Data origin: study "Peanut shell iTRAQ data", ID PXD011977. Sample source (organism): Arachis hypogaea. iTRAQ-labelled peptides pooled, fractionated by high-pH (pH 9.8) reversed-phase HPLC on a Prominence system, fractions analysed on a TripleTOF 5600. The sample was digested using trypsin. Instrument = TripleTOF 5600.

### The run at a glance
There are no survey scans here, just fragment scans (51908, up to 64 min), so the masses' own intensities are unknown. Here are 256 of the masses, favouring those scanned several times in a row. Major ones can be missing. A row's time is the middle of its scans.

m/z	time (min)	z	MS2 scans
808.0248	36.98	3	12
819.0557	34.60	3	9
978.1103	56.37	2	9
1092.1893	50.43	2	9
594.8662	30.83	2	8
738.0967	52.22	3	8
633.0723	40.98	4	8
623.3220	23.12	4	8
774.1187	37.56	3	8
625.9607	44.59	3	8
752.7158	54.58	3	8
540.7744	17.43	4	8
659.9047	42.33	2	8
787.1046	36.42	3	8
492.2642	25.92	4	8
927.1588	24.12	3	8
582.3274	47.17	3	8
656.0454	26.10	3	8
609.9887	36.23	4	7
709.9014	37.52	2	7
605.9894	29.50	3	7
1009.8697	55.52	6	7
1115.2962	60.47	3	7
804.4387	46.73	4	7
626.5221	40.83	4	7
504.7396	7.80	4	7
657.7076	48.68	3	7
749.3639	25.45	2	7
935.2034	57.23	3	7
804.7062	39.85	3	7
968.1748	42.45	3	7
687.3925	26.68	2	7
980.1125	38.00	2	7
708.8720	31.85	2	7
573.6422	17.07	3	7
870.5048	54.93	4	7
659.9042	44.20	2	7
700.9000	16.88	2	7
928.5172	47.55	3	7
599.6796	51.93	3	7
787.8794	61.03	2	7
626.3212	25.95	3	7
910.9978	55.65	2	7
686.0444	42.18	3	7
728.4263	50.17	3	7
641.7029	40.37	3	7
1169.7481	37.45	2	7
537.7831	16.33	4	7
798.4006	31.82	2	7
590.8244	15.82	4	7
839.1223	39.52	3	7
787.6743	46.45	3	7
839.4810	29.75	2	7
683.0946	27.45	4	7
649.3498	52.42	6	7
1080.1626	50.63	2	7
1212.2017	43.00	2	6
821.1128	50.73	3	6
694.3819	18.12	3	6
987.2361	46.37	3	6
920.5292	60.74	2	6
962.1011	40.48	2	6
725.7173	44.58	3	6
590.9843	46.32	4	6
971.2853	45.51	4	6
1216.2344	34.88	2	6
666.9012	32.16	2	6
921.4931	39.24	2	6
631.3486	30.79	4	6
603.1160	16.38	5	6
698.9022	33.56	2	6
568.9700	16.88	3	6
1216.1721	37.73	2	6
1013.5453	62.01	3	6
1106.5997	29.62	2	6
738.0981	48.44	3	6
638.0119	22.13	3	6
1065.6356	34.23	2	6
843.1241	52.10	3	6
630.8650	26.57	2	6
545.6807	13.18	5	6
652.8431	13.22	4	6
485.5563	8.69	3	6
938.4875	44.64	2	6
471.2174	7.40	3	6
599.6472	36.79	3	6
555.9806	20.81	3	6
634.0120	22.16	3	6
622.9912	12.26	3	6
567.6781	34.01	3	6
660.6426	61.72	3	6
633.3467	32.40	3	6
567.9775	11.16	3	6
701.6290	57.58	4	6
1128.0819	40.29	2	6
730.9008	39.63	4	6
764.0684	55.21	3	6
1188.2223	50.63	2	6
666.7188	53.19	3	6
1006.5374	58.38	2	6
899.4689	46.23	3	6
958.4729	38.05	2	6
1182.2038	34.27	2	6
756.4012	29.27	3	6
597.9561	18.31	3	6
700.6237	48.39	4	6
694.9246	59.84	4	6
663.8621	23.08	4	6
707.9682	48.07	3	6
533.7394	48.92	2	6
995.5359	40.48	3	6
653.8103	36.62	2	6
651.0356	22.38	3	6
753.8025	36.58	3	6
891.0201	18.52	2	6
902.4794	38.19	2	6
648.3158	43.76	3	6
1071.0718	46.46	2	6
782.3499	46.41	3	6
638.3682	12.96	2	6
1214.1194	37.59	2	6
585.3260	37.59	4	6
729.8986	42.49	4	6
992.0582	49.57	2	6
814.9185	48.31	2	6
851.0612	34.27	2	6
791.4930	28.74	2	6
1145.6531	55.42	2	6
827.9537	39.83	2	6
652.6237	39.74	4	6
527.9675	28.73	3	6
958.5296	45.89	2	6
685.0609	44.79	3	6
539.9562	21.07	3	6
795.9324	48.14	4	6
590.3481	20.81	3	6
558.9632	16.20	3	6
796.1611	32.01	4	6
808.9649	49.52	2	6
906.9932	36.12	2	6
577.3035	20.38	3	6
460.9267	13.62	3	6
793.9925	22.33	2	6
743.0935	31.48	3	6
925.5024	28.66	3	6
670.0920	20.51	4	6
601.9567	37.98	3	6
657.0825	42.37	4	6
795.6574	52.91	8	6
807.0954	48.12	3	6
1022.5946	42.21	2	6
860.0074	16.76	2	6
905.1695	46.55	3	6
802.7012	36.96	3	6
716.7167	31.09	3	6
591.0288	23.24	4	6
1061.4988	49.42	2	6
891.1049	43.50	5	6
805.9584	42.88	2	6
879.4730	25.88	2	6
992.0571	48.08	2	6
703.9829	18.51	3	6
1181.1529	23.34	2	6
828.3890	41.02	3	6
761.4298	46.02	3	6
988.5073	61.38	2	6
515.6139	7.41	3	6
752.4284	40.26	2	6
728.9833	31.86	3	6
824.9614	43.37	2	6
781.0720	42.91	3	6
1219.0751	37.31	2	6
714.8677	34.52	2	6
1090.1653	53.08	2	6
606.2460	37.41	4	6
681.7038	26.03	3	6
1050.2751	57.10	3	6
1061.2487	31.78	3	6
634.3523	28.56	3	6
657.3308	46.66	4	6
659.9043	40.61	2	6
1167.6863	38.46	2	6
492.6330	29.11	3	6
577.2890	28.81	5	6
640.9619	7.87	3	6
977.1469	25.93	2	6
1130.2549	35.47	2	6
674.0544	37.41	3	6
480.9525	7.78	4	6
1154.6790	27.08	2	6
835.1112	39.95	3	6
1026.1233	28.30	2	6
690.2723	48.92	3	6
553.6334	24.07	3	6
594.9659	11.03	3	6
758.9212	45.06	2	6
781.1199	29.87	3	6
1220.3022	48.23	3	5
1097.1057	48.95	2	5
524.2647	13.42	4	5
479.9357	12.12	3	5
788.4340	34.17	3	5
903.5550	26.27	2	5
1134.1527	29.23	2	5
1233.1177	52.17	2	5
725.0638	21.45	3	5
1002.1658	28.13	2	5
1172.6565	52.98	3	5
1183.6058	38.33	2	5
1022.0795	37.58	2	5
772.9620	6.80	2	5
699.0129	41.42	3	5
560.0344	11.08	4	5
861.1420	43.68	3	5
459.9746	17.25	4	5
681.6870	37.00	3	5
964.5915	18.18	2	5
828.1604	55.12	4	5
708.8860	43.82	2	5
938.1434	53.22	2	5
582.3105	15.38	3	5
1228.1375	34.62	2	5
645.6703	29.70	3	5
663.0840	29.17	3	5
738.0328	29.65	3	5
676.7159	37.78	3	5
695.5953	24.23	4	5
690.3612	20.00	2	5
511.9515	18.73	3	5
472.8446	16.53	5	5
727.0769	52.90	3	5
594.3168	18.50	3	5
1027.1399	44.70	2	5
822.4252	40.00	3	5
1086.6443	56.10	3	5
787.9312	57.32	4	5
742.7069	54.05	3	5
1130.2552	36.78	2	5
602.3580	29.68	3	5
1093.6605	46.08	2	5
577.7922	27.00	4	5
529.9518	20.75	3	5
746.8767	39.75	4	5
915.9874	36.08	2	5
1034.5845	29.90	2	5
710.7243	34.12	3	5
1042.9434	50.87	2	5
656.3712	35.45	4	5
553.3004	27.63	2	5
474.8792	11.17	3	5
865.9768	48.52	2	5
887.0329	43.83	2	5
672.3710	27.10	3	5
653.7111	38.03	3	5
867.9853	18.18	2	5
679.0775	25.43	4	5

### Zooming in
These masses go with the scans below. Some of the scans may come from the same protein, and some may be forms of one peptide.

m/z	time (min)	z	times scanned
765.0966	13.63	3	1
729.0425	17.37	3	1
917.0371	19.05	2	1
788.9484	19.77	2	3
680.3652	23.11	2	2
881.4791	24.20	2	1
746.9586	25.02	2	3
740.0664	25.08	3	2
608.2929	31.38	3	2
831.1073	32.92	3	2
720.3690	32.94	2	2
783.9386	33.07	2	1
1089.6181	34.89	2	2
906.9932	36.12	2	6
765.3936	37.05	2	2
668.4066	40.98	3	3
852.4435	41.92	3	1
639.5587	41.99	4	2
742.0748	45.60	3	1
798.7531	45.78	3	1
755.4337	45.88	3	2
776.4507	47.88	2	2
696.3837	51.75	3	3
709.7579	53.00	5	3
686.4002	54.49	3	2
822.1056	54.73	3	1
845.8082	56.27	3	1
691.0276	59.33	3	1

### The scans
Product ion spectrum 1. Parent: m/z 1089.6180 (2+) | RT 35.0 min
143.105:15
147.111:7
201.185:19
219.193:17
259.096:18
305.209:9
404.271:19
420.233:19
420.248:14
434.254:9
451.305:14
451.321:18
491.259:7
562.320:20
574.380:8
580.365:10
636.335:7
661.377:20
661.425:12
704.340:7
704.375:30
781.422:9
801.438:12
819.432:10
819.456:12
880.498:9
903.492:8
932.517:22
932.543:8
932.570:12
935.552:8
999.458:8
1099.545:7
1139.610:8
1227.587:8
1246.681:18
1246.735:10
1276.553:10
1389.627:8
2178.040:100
Marked peaks: 420.23: b1, 451.32: y1, 562.32: b3, 580.37: y2, 661.38: b4, 801.44: b6-H2O, 819.46: b6, 932.54: b7, 1246.74: y8
Best candidate: (+304.21)-DAAVSALPVDELIEK(+304.21)
Confidence in the match: very high, 99%
From: a variant or close relative of Plasma membrane ATPase (Ahy_B01g057026, A0A445B027)

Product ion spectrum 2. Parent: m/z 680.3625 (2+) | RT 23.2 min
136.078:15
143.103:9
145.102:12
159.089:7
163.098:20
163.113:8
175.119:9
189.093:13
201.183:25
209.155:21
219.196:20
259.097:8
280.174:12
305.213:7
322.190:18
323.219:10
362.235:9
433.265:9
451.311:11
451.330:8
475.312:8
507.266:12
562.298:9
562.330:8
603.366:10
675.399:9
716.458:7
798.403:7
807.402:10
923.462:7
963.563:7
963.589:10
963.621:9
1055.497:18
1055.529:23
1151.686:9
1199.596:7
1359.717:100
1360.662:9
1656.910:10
Marked peaks: 136.08: imm. Y, 175.12: y1, 305.21: whole tag, 322.19: y2, 362.24: b1, 433.27: b2, 675.40: b4, 798.40: y6, 1359.72: p
Best candidate: (+304.21)-GAEIYAEFR
Confidence in the match: high, 90%
From: a variant or close relative of beta-ketoacyl-[acyl-carrier-protein] synthase I (Ahy_A01g001737, A0A445EPL9)

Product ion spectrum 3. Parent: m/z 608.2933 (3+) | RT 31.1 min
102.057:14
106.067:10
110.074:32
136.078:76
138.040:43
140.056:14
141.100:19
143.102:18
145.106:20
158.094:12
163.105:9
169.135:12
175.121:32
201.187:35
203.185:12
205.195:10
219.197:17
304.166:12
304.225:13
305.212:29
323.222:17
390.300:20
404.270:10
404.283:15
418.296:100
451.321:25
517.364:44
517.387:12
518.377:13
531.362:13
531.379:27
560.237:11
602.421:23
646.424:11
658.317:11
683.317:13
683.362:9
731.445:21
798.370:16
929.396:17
Marked peaks: none made
Best candidate: unassigned

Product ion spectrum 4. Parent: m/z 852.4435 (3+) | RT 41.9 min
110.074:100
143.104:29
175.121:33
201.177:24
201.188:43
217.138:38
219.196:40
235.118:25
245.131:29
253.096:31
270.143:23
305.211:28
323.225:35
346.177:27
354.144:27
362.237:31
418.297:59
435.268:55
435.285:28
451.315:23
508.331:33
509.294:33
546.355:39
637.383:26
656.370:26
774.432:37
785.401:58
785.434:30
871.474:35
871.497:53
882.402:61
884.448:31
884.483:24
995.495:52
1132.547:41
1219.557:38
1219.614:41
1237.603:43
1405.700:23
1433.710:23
Marked peaks: 110.07: imm. H, 175.12: y1, 305.21: whole tag, 362.24: b1, 435.27: y3, 509.29: b2, 656.37: b3, 785.40: b4, 882.40: y7, 884.48: b5, 995.50: y8, 1132.55: y9, 1219.61: b8-H2O, 1237.60: b8, 1405.70: b10-H2O, 1433.71: y12
Best candidate: (+304.21)-GFFEVTHDVSHLTC(+57.02)ADFLR
Confidence in the match: very high, 99%
From: Catalase (Ahy_A08g037744, A0A445BRP0)

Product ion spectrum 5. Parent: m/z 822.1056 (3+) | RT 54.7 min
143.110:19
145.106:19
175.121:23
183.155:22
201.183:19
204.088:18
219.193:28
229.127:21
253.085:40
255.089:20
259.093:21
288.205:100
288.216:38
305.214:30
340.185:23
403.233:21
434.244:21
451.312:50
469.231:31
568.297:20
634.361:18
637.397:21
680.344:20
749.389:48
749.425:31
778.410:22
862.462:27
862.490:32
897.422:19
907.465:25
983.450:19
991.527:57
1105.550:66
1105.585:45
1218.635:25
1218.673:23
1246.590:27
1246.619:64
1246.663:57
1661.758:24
Marked peaks: 175.12: y1, 288.21: y2, 305.21: whole tag, 340.19: internal PIE, 403.23: y3, 469.23: internal PIEE, 568.30: internal PIEEV, 634.36: b3, 749.39: b4, 778.41: y6, 862.49: b5, 907.47: y7, 991.53: b6, 1105.59: b7, 1218.64: b8, 1246.62: y10
Best candidate: (+304.21)-ETVDLENIPIEEVFEN(+0.98)LR
Confidence in the match: very high, 99%
From: Plasma membrane ATPase (Ahy_B01g057026, A0A445B027)

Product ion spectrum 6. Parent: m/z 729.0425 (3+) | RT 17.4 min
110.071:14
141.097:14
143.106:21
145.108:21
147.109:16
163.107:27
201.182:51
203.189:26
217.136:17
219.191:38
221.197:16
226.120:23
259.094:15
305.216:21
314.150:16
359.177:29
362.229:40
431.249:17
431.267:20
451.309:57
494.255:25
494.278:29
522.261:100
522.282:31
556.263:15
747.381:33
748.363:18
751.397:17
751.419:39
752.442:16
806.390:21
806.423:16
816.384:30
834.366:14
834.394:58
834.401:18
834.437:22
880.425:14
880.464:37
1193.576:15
Marked peaks: 362.23: b1, 451.31: y1, 522.26: b2, 747.38: b4, 751.42: y4, 816.38: b5-H2O, 834.40: b5, 880.46: y5
Best candidate: (+304.21)-GC(+57.02)PQSPFNIEGNEK(+304.21)
Confidence in the match: high, 90%
From: Serine protease (Ahy_B05g079241, A0A444Z9A2)

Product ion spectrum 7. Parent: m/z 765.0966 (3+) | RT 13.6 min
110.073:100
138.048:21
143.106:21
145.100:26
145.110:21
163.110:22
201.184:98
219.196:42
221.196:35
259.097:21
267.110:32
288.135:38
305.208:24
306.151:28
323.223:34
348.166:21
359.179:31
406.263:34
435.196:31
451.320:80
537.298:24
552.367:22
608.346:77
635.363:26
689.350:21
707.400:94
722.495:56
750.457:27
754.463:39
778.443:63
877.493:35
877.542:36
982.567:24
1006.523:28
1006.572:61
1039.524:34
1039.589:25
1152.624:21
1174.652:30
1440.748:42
Marked peaks: 110.07: imm. H, 267.11: internal HE, 406.26: b1, 451.32: y1, 537.30: b2, 552.37: y2, 608.35: b3, 635.36: y9-H2O^2, 707.40: b4, 754.46: y4, 778.44: b5, 982.57: y6, 1006.57: b7, 1174.65: b9, 1440.75: b11
Best candidate: (+304.21)-TMAVAVEPAHEVTTTK(+304.21)
Confidence in the match: very high, 99%
From: beta-ketoacyl-[acyl-carrier-protein] synthase I (Ahy_A01g001737, A0A445EPL9)

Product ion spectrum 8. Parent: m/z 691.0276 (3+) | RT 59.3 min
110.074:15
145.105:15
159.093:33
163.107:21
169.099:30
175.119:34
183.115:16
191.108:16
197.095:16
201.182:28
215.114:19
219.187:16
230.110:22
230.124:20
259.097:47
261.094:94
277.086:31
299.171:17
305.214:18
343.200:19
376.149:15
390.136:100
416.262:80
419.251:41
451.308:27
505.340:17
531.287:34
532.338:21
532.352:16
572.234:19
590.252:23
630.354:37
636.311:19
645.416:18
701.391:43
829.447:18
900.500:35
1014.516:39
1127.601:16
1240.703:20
Marked peaks: 175.12: y1, 261.09: b2, 277.09: internal M(+15.99)E, 299.17: internal LNA, 343.20: internal TQI, 390.14: b3, 416.26: y4, 531.29: y5, 572.23: b5-H2O, 590.25: b5, 630.35: y6, 701.39: y7, 829.45: y8, 900.50: y9, 1014.52: y10, 1127.60: y11, 1240.70: y12
Best candidate: (+42.01)-AM(+15.99)EVTQILLNAQAVDGALR
Confidence in the match: very high, 99%
From: Importin N-terminal domain-containing protein (Ahy_B03g064605, A0A444ZZX6)

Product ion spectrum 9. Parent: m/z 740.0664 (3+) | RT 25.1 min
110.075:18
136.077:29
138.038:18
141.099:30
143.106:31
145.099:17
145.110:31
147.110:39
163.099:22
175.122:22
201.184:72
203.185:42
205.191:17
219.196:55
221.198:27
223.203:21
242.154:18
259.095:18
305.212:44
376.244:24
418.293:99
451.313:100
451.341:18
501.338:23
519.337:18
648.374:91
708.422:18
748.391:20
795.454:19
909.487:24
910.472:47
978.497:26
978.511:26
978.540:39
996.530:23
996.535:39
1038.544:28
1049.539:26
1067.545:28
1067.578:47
Marked peaks: 305.21: whole tag, 418.29: b1, 451.31: y1, 501.34: b2-H2O, 519.34: b2, 648.37: b3, 708.42: y3, 795.45: b4, 909.49: b5, 910.47: y5, 978.51: b6-H2O, 996.53: b6, 1038.54: y6, 1049.54: b7-H2O, 1067.58: b7
Best candidate: (+304.21)-ITEFNSALQSDQEK(+304.21)
Confidence in the match: very high, 99%
From: Phospholipase A-2-activating protein (Ahy_B03g068150, A0A445A8S8)

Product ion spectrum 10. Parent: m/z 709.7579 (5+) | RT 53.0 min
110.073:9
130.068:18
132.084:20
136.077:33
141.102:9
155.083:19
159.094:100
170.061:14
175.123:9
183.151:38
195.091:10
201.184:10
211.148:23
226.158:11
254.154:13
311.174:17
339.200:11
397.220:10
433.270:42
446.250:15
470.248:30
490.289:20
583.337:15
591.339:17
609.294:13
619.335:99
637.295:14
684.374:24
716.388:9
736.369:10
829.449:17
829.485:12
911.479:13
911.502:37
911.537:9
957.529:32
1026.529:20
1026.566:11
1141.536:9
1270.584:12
Marked peaks: 110.07: imm. H, 136.08: imm. Y, 155.08: internal PG, 159.09: imm. W, 339.20: internal PLQ, 397.22: internal WPL, 433.27: b1, 470.25: y4, 490.29: b2, 583.34: y5, 591.34: a3, 619.34: b3, 637.30: internal PGVGYY, 684.37: y6, 716.39: b4, 829.49: b5, 911.50: y9, 957.53: b6, 1026.53: y10, 1270.58: y12
Best candidate: (+304.21)-QGEPLQPGVGYYVWPLWEDN(+0.98)GGLTLGHTR
Confidence in the match: high, 90%
From: Uncharacterized protein (Ahy_B05g074348, A0A444YYM3)

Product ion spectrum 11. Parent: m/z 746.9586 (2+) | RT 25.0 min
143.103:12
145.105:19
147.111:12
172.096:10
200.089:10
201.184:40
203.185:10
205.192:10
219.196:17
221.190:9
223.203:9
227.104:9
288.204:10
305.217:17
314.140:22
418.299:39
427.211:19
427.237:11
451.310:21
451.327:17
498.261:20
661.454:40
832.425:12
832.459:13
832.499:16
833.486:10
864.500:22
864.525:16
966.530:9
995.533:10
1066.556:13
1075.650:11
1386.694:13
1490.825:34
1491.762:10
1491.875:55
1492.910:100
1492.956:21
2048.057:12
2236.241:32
Marked peaks: 418.30: b1, 451.31: y1, 661.45: y3, 832.46: b5, 1075.65: y7, 1492.91: p
Best candidate: (+304.21)-LLEGDPLK(+304.21)
Confidence in the match: high, 90%
From: Plasma membrane ATPase (Ahy_B01g057026, A0A445B027)

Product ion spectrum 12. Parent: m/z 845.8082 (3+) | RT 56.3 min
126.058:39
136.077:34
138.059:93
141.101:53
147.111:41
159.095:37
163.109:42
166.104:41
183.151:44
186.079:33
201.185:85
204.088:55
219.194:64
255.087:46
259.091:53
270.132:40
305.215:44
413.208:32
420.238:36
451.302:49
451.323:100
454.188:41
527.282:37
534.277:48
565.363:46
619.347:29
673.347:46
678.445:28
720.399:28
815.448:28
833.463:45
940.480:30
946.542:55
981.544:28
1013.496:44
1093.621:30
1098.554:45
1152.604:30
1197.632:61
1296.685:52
Marked peaks: 136.08: imm. Y, 420.24: b1, 451.32: y1, 534.28: b2, 565.36: y2, 678.45: y3, 815.45: b5-H2O, 833.46: b5, 946.54: b6, 1093.62: b7
Best candidate: (+304.21)-DNVSLLFPIFENYLNK(+304.21) selected as M+1
Confidence in the match: moderate, 70%
Lower-ranked matches: (+304.21)-DNVSLLFPIFEN(+0.98)YLNK(+304.21) (very low, 30%)
From: TOG domain-containing protein (Ahy_A06g027591, A0A445CP60)

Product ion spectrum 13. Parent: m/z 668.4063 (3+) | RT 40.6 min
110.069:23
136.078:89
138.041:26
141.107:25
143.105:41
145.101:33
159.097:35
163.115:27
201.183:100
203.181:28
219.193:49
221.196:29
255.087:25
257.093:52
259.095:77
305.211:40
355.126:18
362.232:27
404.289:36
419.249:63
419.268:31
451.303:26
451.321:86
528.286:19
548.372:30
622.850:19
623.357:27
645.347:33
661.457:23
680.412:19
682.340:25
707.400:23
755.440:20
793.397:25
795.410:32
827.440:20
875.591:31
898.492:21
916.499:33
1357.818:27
Marked peaks: 305.21: whole tag, 419.25: b1, 451.32: y1, 645.35: b3, 827.44: b5-H2O, 875.59: y5, 898.49: b6-H2O, 916.50: b6
Best candidate: (+304.21)-NPEISALVPTLLK(+304.21)
Confidence in the match: high, 90%
From: TOG domain-containing protein (Ahy_A06g027591, A0A445CP60)

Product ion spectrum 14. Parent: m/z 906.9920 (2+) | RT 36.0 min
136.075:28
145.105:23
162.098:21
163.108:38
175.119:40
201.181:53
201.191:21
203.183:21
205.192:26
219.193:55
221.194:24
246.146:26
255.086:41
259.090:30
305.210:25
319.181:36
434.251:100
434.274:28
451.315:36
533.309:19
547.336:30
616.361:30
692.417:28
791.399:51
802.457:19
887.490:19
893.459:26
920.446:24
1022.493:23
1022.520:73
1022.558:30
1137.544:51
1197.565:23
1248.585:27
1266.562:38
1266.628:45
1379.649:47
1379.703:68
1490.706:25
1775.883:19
Marked peaks: 136.08: imm. Y, 175.12: y1, 305.21: whole tag, 434.25: b1, 547.34: b2, 791.40: b4, 920.45: b5, 1022.52: y9, 1137.54: y10, 1197.57: b7, 1248.59: y11-H2O, 1379.65: y12
Best candidate: (+304.21)-ELEDEYNALIGSR
Confidence in the match: very high, 99%
From: 5'-nucleotidase domain-containing protein (Ahy_A01g000554, A0A445EKR7)

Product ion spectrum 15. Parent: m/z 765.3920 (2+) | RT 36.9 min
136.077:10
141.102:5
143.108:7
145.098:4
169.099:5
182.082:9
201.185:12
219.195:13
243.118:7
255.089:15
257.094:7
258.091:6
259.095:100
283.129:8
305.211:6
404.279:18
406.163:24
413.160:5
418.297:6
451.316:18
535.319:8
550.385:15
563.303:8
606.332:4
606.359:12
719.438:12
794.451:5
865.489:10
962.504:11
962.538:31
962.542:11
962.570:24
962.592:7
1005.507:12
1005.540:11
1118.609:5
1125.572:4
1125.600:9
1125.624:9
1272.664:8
Marked peaks: 136.08: imm. Y, 182.08: y1, 283.13: y2, 305.21: whole tag, 404.28: b1, 535.32: b2, 606.36: b3, 719.44: b4, 1005.54: b7, 1118.61: b8
Best candidate: (+304.21)-VMAIGDNIETY
Confidence in the match: very high, 99%
From: Uncharacterized protein (Ahy_B05g074348, A0A444YYM3)

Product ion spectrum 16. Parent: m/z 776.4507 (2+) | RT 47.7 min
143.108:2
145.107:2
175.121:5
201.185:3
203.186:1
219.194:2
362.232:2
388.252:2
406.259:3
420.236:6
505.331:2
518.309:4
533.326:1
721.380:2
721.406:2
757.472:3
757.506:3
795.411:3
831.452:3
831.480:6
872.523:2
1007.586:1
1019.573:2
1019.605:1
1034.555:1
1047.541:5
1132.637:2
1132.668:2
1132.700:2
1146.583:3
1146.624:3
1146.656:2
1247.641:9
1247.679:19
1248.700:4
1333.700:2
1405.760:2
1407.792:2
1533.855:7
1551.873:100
Marked peaks: 175.12: y1, 420.24: b1, 505.33: a2, 533.33: b2, 757.51: y7, 795.41: b4, 872.52: y8, 1007.59: b6, 1019.57: y9, 1132.67: y10
Best candidate: (+304.21)-DLFDIVIVSAR
Confidence in the match: high, 90%
From: 5'-nucleotidase domain-containing protein (Ahy_A01g000554, A0A445EKR7)

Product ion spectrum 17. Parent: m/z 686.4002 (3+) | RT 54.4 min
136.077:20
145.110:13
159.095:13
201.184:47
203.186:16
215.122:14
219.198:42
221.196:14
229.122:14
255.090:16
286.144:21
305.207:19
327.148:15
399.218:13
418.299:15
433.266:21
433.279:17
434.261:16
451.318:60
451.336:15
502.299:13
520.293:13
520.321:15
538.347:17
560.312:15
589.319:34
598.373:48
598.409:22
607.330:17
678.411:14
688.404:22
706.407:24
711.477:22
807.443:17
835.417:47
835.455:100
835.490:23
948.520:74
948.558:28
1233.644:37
Marked peaks: 433.27: b1, 451.32: y1, 502.30: b2-H2O, 589.32: b3-H2O, 607.33: b3, 688.40: b4-H2O, 706.41: b4, 711.48: y3, 807.44: a5, 835.46: b5, 948.52: b6, 1233.64: b9
Best candidate: (+304.21)-QSSVELLGDLLFK(+304.21)
Confidence in the match: very high, 99%
From: TOG domain-containing protein (Ahy_A06g027591, A0A445CP60)

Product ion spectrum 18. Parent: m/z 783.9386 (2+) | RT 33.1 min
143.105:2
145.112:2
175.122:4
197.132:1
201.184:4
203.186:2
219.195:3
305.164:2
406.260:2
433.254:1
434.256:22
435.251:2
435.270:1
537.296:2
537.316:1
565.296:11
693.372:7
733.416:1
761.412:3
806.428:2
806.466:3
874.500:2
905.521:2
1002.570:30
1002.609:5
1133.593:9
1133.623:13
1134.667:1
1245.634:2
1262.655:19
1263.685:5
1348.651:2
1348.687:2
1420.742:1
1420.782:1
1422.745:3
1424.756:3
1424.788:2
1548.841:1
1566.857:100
Marked peaks: 175.12: y1, 305.16: y2-NH3, 406.26: a1, 434.26: b1, 435.27: y3, 537.30: a2, 565.30: b2, 693.37: y7, 761.41: b4, 806.47: y8, 874.50: b5, 905.52: y9, 1002.57: y10, 1133.62: y11, 1566.86: p
Best candidate: (+304.21)-EMPVIGGSGLFR
Confidence in the match: very high, 98%
From: Dirigent protein (Ahy_B02g061375, A0A445AKX5)

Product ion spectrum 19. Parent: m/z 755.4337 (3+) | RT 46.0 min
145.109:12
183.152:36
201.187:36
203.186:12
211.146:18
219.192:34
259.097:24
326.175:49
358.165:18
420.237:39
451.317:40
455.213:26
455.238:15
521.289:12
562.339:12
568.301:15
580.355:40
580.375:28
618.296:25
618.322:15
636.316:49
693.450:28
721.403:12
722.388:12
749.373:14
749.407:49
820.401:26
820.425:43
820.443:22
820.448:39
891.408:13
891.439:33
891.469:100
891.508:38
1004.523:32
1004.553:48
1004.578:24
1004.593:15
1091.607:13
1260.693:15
Marked peaks: 420.24: b1, 451.32: y1, 455.21: internal PIDE, 521.29: a2, 580.36: y2, 618.30: b3-H2O, 636.32: b3, 693.45: y3, 721.40: a4, 749.41: b4, 820.44: b5, 891.47: b6, 1004.55: b7
Best candidate: (+304.21)-DESIAALPIDELIEK(+304.21)
Confidence in the match: very high, 99%
From: Plasma membrane ATPase (Ahy_B01g057026, A0A445B027)

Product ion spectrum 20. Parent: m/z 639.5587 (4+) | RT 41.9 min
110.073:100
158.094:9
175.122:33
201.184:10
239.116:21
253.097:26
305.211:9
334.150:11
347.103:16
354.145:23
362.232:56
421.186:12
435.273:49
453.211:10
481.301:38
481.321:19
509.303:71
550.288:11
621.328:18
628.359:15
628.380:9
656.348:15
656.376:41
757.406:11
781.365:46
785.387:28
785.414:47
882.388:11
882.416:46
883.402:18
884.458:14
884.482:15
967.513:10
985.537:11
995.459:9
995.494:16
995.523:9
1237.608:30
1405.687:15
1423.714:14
The same neutral mass as scan 4, at another charge and at about the same time. The peaks in common include that scan's b3, b4, b5, b8, y1, y3, y7 and y8.
Marked peaks: 110.07: imm. H, 158.09: y1-NH3, 175.12: y1, 239.12: internal TH, 305.21: whole tag, 347.10: internal C(+57.02)AD, 362.23: b1, 435.27: y3, 453.21: internal VTHD, 481.30: a2, 509.30: b2, 550.29: y4, 621.33: y5, 628.38: a3, 656.38: b3, 781.37: y6, 785.41: b4, 882.42: y7, 884.48: b5, 967.51: b6-H2O, 985.54: b6, 995.49: y8, 1237.61: b8, 1405.69: b10-H2O, 1423.71: b10
Best candidate: (+304.21)-GFFEVTHDVSHLTC(+57.02)ADFLR
Confidence in the match: very high, 99%
From: Catalase (Ahy_A08g037744, A0A445BRP0)

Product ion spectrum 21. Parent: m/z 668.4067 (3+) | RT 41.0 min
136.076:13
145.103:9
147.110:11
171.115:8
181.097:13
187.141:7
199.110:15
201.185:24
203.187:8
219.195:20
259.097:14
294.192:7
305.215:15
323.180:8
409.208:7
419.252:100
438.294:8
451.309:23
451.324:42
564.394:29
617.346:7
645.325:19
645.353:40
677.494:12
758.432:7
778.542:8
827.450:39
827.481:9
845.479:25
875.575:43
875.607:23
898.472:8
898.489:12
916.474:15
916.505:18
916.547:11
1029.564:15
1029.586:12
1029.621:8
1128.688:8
Same precursor as scan 13 and at about the same time. The peaks in common include scan 13's b1, b3, b6, y1 and y5.
Marked peaks: 181.10: internal PT-H2O, 199.11: internal PT, 305.22: whole tag, 419.25: b1, 438.29: y5^2, 451.32: y1, 564.39: y2, 617.35: a3, 645.35: b3, 677.49: y3, 758.43: b4, 778.54: y4, 827.45: b5-H2O, 845.48: b5, 875.58: y5, 898.49: b6-H2O, 916.51: b6, 1029.59: b7
Best candidate: (+304.21)-NPEISALVPTLLK(+304.21)
Confidence in the match: very high, 99%
From: TOG domain-containing protein (Ahy_A06g027591, A0A445CP60)

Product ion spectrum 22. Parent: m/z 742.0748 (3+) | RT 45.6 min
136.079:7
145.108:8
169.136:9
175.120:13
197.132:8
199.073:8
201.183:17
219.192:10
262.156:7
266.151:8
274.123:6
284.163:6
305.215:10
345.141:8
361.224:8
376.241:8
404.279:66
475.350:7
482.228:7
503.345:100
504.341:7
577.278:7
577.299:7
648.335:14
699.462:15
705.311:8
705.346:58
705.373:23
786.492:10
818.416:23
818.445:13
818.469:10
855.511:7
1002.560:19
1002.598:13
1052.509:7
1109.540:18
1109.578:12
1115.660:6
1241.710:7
Marked peaks: 175.12: y1, 345.14: internal GASE, 361.22: y3, 404.28: b1, 475.35: a2, 503.35: b2, 577.30: y5, 648.34: y6, 699.46: b4, 705.35: y7, 786.49: b5, 818.45: y8, 855.51: b6-H2O, 1002.56: b7, 1109.54: y11, 1115.66: b8, 1241.71: b10-H2O
Best candidate: (+304.21)-VVPVSSELGSFLGASEVSR
Confidence in the match: very high, 99%
From: DM2 domain-containing protein (Ahy_Scaffold1g107275, A0A444WV91)

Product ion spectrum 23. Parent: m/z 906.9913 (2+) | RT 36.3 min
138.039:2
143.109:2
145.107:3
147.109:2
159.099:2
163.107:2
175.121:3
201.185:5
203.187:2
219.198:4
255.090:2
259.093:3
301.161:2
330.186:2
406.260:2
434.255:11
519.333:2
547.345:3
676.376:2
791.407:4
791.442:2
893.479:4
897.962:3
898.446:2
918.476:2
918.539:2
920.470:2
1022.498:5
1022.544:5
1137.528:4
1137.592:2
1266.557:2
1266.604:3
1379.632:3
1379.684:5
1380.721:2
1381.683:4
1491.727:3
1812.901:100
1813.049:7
Same precursor as scan 14 and at about the same time. Recurring here: that scan's b1, b2, b4 and y1.
Marked peaks: 175.12: y1, 301.16: y3-H2O, 406.26: a1, 434.26: b1, 547.35: b2, 676.38: b3, 791.41: b4, 893.48: y8, 897.96: p-H2O^2, 898.45: p-NH3^2, 1022.54: y9, 1266.60: y11, 1379.68: y12, 1381.68: b9
Best candidate: (+304.21)-ELEDEYNALIGSR
Confidence in the match: very high, 99%
From: 5'-nucleotidase domain-containing protein (Ahy_A01g000554, A0A445EKR7)

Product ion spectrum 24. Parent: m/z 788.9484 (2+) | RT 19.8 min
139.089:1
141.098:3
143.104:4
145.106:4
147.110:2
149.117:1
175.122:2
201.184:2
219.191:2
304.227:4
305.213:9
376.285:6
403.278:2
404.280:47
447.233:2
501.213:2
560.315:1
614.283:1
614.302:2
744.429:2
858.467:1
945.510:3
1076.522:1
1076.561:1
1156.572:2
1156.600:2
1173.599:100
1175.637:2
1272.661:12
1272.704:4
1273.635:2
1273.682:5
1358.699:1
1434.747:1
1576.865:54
Marked peaks: 175.12: y1, 305.21: whole tag, 376.29: a1, 404.28: b1, 447.23: y4, 501.21: internal PMSNA, 560.32: y5, 744.43: y7, 858.47: y8, 945.51: y9, 1076.56: y10, 1156.57: y11-NH3, 1173.60: y11
Best candidate: (+304.21)-VPMSNALISGQR
Confidence in the match: very high, 99%
From: Catalase (Ahy_A08g037744, A0A445BRP0)

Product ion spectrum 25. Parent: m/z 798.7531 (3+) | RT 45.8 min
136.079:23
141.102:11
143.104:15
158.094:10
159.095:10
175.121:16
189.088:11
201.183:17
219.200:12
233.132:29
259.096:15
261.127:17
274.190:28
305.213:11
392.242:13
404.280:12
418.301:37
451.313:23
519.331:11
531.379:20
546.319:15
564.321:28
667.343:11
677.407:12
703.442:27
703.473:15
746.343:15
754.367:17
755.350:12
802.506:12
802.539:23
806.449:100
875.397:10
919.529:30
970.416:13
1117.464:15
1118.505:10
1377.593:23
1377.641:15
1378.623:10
Marked peaks: 158.09: y1-NH3, 175.12: y1, 274.19: y2, 305.21: whole tag, 418.30: b1, 531.38: b2, 703.47: b4, 746.34: y6, 802.54: b5, 875.40: y7
Best candidate: (+304.21)-ILTAVVQGMNSTEENNDVR
Confidence in the match: high, 90%
From: Importin N-terminal domain-containing protein (Ahy_B03g064605, A0A444ZZX6)

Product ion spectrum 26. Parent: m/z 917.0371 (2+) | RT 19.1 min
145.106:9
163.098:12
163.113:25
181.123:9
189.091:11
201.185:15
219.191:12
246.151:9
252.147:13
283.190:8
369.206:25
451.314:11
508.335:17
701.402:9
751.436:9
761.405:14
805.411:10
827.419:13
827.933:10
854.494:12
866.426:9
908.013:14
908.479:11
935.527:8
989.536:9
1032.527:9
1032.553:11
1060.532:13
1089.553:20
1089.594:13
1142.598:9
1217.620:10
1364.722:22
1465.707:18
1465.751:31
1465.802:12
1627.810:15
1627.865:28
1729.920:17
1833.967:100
Marked peaks: 451.31: y1, 508.34: y2, 751.44: y4, 854.49: b5, 908.01: p-H2O^2, 1142.60: y7, 1364.72: b10-H2O
Best candidate: (+304.21)-TALTYIDQDGK(+304.21)
Confidence in the match: high, 90%
From: Plasma membrane ATPase (Ahy_B01g057026, A0A445B027)

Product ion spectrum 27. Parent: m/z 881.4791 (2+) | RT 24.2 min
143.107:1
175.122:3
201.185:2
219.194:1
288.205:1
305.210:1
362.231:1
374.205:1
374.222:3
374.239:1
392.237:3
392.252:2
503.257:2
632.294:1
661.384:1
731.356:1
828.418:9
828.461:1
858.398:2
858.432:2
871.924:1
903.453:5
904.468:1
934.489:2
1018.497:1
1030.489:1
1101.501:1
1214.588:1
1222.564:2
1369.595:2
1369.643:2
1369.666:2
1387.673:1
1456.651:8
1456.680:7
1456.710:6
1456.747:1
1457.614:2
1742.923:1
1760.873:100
Marked peaks: 175.12: y1, 288.21: y2, 305.21: whole tag, 362.23: b1, 828.42: y7, 934.49: b6, 1101.50: y10, 1214.59: y11, 1456.71: b11-H2O
Best candidate: (+304.21)-GWLTGDGPQEELR
Confidence in the match: high, 90%
From: Acyl-coenzyme A oxidase (Ahy_A03g015158, A0A445DZS7)
Likely co-fragmented peptide: (+304.21)-SFGFDTAVEEAQR [z=2] - 503.26: y4, 632.29: y5, 858.43: b5, 903.45: y8, 1222.56: y11

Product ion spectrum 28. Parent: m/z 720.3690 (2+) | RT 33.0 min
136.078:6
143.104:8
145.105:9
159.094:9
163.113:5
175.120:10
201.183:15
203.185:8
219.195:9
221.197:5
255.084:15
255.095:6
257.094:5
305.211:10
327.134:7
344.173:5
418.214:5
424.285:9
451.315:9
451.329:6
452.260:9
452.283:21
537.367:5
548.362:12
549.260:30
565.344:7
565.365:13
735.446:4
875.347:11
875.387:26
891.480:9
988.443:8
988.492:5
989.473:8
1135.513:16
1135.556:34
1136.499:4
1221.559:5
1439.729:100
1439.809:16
Marked peaks: 159.09: imm. W, 175.12: y1, 305.21: whole tag, 344.17: y2-NH3, 418.21: y3, 424.29: a1, 452.28: b1, 537.37: a2, 549.26: y4, 565.37: b2, 875.39: y7, 891.48: b5
Best candidate: (+304.21)-FLPNDMGWR
Confidence in the match: very high, 99%
From: 5'-nucleotidase domain-containing protein (Ahy_A01g000554, A0A445EKR7)

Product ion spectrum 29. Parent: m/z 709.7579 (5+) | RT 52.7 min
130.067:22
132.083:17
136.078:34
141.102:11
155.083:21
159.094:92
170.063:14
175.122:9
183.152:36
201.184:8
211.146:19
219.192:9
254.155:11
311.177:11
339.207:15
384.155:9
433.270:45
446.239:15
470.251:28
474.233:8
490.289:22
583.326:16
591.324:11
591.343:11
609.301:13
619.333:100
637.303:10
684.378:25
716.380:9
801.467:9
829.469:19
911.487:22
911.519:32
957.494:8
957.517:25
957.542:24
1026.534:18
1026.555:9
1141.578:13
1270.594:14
The same precursor as scan 10 and at about the same time. Shared peaks include scan 10's b5, b6, y4, y5, y6, y9, y10 and y12.
Marked peaks: 136.08: imm. Y, 155.08: internal PG, 159.09: imm. W, 175.12: y1, 384.16: internal GYY, 433.27: b1, 470.25: y4, 474.23: internal PGVGY, 490.29: b2, 583.33: y5, 591.34: a3, 619.33: b3, 684.38: y6, 716.38: b4, 829.47: b5, 911.52: y9, 957.54: b6, 1026.53: y10, 1141.58: y11, 1270.59: y12
Best candidate: (+304.21)-QGEPLQPGVGYYVWPLWEDN(+0.98)GGLTLGHTR
Confidence in the match: very high, 98%
From: Uncharacterized protein (Ahy_B05g074348, A0A444YYM3)

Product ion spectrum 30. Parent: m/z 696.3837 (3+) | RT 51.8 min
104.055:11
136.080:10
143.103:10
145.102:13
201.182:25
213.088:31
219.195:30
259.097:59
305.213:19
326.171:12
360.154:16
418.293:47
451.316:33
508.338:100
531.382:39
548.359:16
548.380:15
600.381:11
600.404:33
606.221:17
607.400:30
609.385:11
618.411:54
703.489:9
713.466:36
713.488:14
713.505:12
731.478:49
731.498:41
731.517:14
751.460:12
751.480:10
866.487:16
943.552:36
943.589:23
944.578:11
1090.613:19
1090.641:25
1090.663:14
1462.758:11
Marked peaks: 104.06: imm. M, 213.09: internal PD, 305.21: whole tag, 326.17: internal LPD, 360.15: internal PDF, 418.29: b1, 451.32: y1, 508.34: y2, 531.38: b2, 600.40: b3-H2O, 606.22: internal PDFMD, 607.40: y3, 618.41: b3, 713.49: b4-H2O, 731.50: b4, 751.46: y5, 866.49: y6, 1090.64: b7, 1462.76: b11-H2O
Best candidate: (+304.21)-LLSLPDFMDGSVGK(+304.21)
Confidence in the match: very high, 99%
From: ArsA/GET3 Anion-transporting ATPase-like domain-containing protein (Ahy_A03g016915, A0A445E4P9)

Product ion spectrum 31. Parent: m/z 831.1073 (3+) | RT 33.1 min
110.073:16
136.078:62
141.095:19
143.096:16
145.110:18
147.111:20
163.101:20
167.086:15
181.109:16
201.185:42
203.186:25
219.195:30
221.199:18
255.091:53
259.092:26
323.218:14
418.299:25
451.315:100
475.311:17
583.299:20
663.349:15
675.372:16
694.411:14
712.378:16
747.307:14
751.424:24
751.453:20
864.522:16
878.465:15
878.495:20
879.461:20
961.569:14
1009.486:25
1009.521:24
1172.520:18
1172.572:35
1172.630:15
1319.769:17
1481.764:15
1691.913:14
Marked peaks: 136.08: imm. Y, 418.30: b1, 451.32: y1, 475.31: b2, 694.41: y3, 751.42: y4, 864.52: y5, 878.47: b6, 1009.52: b7, 1172.57: b8, 1319.77: y10
Best candidate: (+304.21)-LGMGTNMYPSASLLGQDK(+304.21)
Confidence in the match: high, 85%
Lower-ranked matches: (+304.21)-LGMGTNMYPSSALLGQDK(+304.21) (very low, 5%)

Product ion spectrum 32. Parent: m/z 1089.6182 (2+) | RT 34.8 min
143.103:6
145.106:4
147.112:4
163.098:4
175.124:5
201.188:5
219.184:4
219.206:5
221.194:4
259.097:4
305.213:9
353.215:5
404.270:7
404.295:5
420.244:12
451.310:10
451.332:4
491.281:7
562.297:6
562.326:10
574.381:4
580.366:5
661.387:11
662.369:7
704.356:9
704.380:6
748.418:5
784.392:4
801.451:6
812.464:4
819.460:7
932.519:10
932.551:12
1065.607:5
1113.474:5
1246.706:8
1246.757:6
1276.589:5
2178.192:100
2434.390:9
Same precursor as scan 1 and at about the same time. Recurring here: that scan's b3, b4, b6, b7 and y2.
Marked peaks: 305.21: whole tag, 420.24: b1, 491.28: b2, 562.33: b3, 580.37: y2, 661.39: b4, 748.42: b5, 801.45: b6-H2O, 819.46: b6, 932.55: b7
Best candidate: (+304.21)-DAAVSALPVDELIEK(+304.21)
Confidence in the match: very high, 99%
From: a variant or close relative of Plasma membrane ATPase (Ahy_B01g057026, A0A445B027)

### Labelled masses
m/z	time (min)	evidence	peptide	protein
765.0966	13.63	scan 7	(+304.21)-TMAVAVEPAHEVTTTK(+304.21)	beta-ketoacyl-[acyl-carrier-protein] synthase I (A0A445EPL9)
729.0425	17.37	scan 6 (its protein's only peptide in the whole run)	(+304.21)-GC(+57.02)PQSPFNIEGNEK(+304.21)	Serine protease (A0A444Z9A2) (rests on one peptide)
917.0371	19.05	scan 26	(+304.21)-TALTYIDQDGK(+304.21)	Plasma membrane ATPase (A0A445B027)
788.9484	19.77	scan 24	(+304.21)-VPMSNALISGQR	Catalase (A0A445BRP0)
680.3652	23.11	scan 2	(+304.21)-GAEIYAEFR	a variant or close relative of beta-ketoacyl-[acyl-carrier-protein] synthase I (A0A445EPL9)
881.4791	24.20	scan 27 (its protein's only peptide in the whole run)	(+304.21)-GWLTGDGPQEELR	Acyl-coenzyme A oxidase (A0A445DZS7) (rests on one peptide)
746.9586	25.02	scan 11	(+304.21)-LLEGDPLK(+304.21)	Plasma membrane ATPase (A0A445B027)
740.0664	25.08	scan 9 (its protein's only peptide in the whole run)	(+304.21)-ITEFNSALQSDQEK(+304.21)	Phospholipase A-2-activating protein (A0A445A8S8) (rests on one peptide)
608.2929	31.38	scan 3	unassigned	-
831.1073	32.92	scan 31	(+304.21)-LGMGTNMYPSASLLGQDK(+304.21)	-
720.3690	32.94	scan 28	(+304.21)-FLPNDMGWR	5'-nucleotidase domain-containing protein (A0A445EKR7)
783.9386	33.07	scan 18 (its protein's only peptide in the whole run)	(+304.21)-EMPVIGGSGLFR	Dirigent protein (A0A445AKX5) (rests on one peptide)
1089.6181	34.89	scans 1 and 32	(+304.21)-DAAVSALPVDELIEK(+304.21)	a variant or close relative of Plasma membrane ATPase (A0A445B027)
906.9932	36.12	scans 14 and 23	(+304.21)-ELEDEYNALIGSR	5'-nucleotidase domain-containing protein (A0A445EKR7)
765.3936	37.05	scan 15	(+304.21)-VMAIGDNIETY	Uncharacterized protein (A0A444YYM3)
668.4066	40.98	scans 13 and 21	(+304.21)-NPEISALVPTLLK(+304.21)	TOG domain-containing protein (A0A445CP60)
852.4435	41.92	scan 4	(+304.21)-GFFEVTHDVSHLTC(+57.02)ADFLR	Catalase (A0A445BRP0)
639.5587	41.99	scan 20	(+304.21)-GFFEVTHDVSHLTC(+57.02)ADFLR	Catalase (A0A445BRP0)
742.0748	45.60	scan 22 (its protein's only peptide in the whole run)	(+304.21)-VVPVSSELGSFLGASEVSR	DM2 domain-containing protein (A0A444WV91) (rests on one peptide)
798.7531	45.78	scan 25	(+304.21)-ILTAVVQGMNSTEENNDVR	Importin N-terminal domain-containing protein (A0A444ZZX6)
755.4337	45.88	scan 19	(+304.21)-DESIAALPIDELIEK(+304.21)	Plasma membrane ATPase (A0A445B027)
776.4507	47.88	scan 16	(+304.21)-DLFDIVIVSAR	5'-nucleotidase domain-containing protein (A0A445EKR7)
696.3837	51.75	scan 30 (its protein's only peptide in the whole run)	(+304.21)-LLSLPDFMDGSVGK(+304.21)	ArsA/GET3 Anion-transporting ATPase-like domain-containing protein (A0A445E4P9) (rests on one peptide)
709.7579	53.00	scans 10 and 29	(+304.21)-QGEPLQPGVGYYVWPLWEDN(+0.98)GGLTLGHTR	Uncharacterized protein (A0A444YYM3)
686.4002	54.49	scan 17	(+304.21)-QSSVELLGDLLFK(+304.21)	TOG domain-containing protein (A0A445CP60)
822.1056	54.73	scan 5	(+304.21)-ETVDLENIPIEEVFEN(+0.98)LR	Plasma membrane ATPase (A0A445B027)
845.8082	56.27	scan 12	(+304.21)-DNVSLLFPIFENYLNK(+304.21) selected as M+1 (uncertain)	TOG domain-containing protein (A0A445CP60)
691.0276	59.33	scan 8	(+42.01)-AM(+15.99)EVTQILLNAQAVDGALR	Importin N-terminal domain-containing protein (A0A444ZZX6)

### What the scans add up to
- Scans 1, 5, 11, 19, 26 and 32: 5 peptides of Plasma membrane ATPase (Ahy_B01g057026, A0A445B027) or of its close relatives.
- Scans 2 and 7: 2 peptides of beta-ketoacyl-[acyl-carrier-protein] synthase I (Ahy_A01g001737, A0A445EPL9) or of its close relatives.
- Scans 4, 20 and 24: 2 peptides of Catalase (Ahy_A08g037744, A0A445BRP0). These scans cover residues 73-91 and 405-416 of its 491 residues.
- Scans 8 and 25: 2 peptides of Importin N-terminal domain-containing protein (Ahy_B03g064605, A0A444ZZX6). These scans cover residues 84-102 and 257-275 of its 952 residues.
- Scans 10, 15 and 29: 2 peptides of Uncharacterized protein (Ahy_B05g074348, A0A444YYM3). These scans cover residues 34-62 and 179-189 of its 210 residues.
- Scans 12, 13, 17 and 21: 3 peptides of TOG domain-containing protein (Ahy_A06g027591, A0A445CP60). These scans cover residues 1282-1297, 1565-1577 and 1826-1838 of its 2713 residues.
- Scans 14, 16, 23 and 28: 3 peptides of 5'-nucleotidase domain-containing protein (Ahy_A01g000554, A0A445EKR7). These scans cover residues 372-391 and 471-483 of its 627 residues.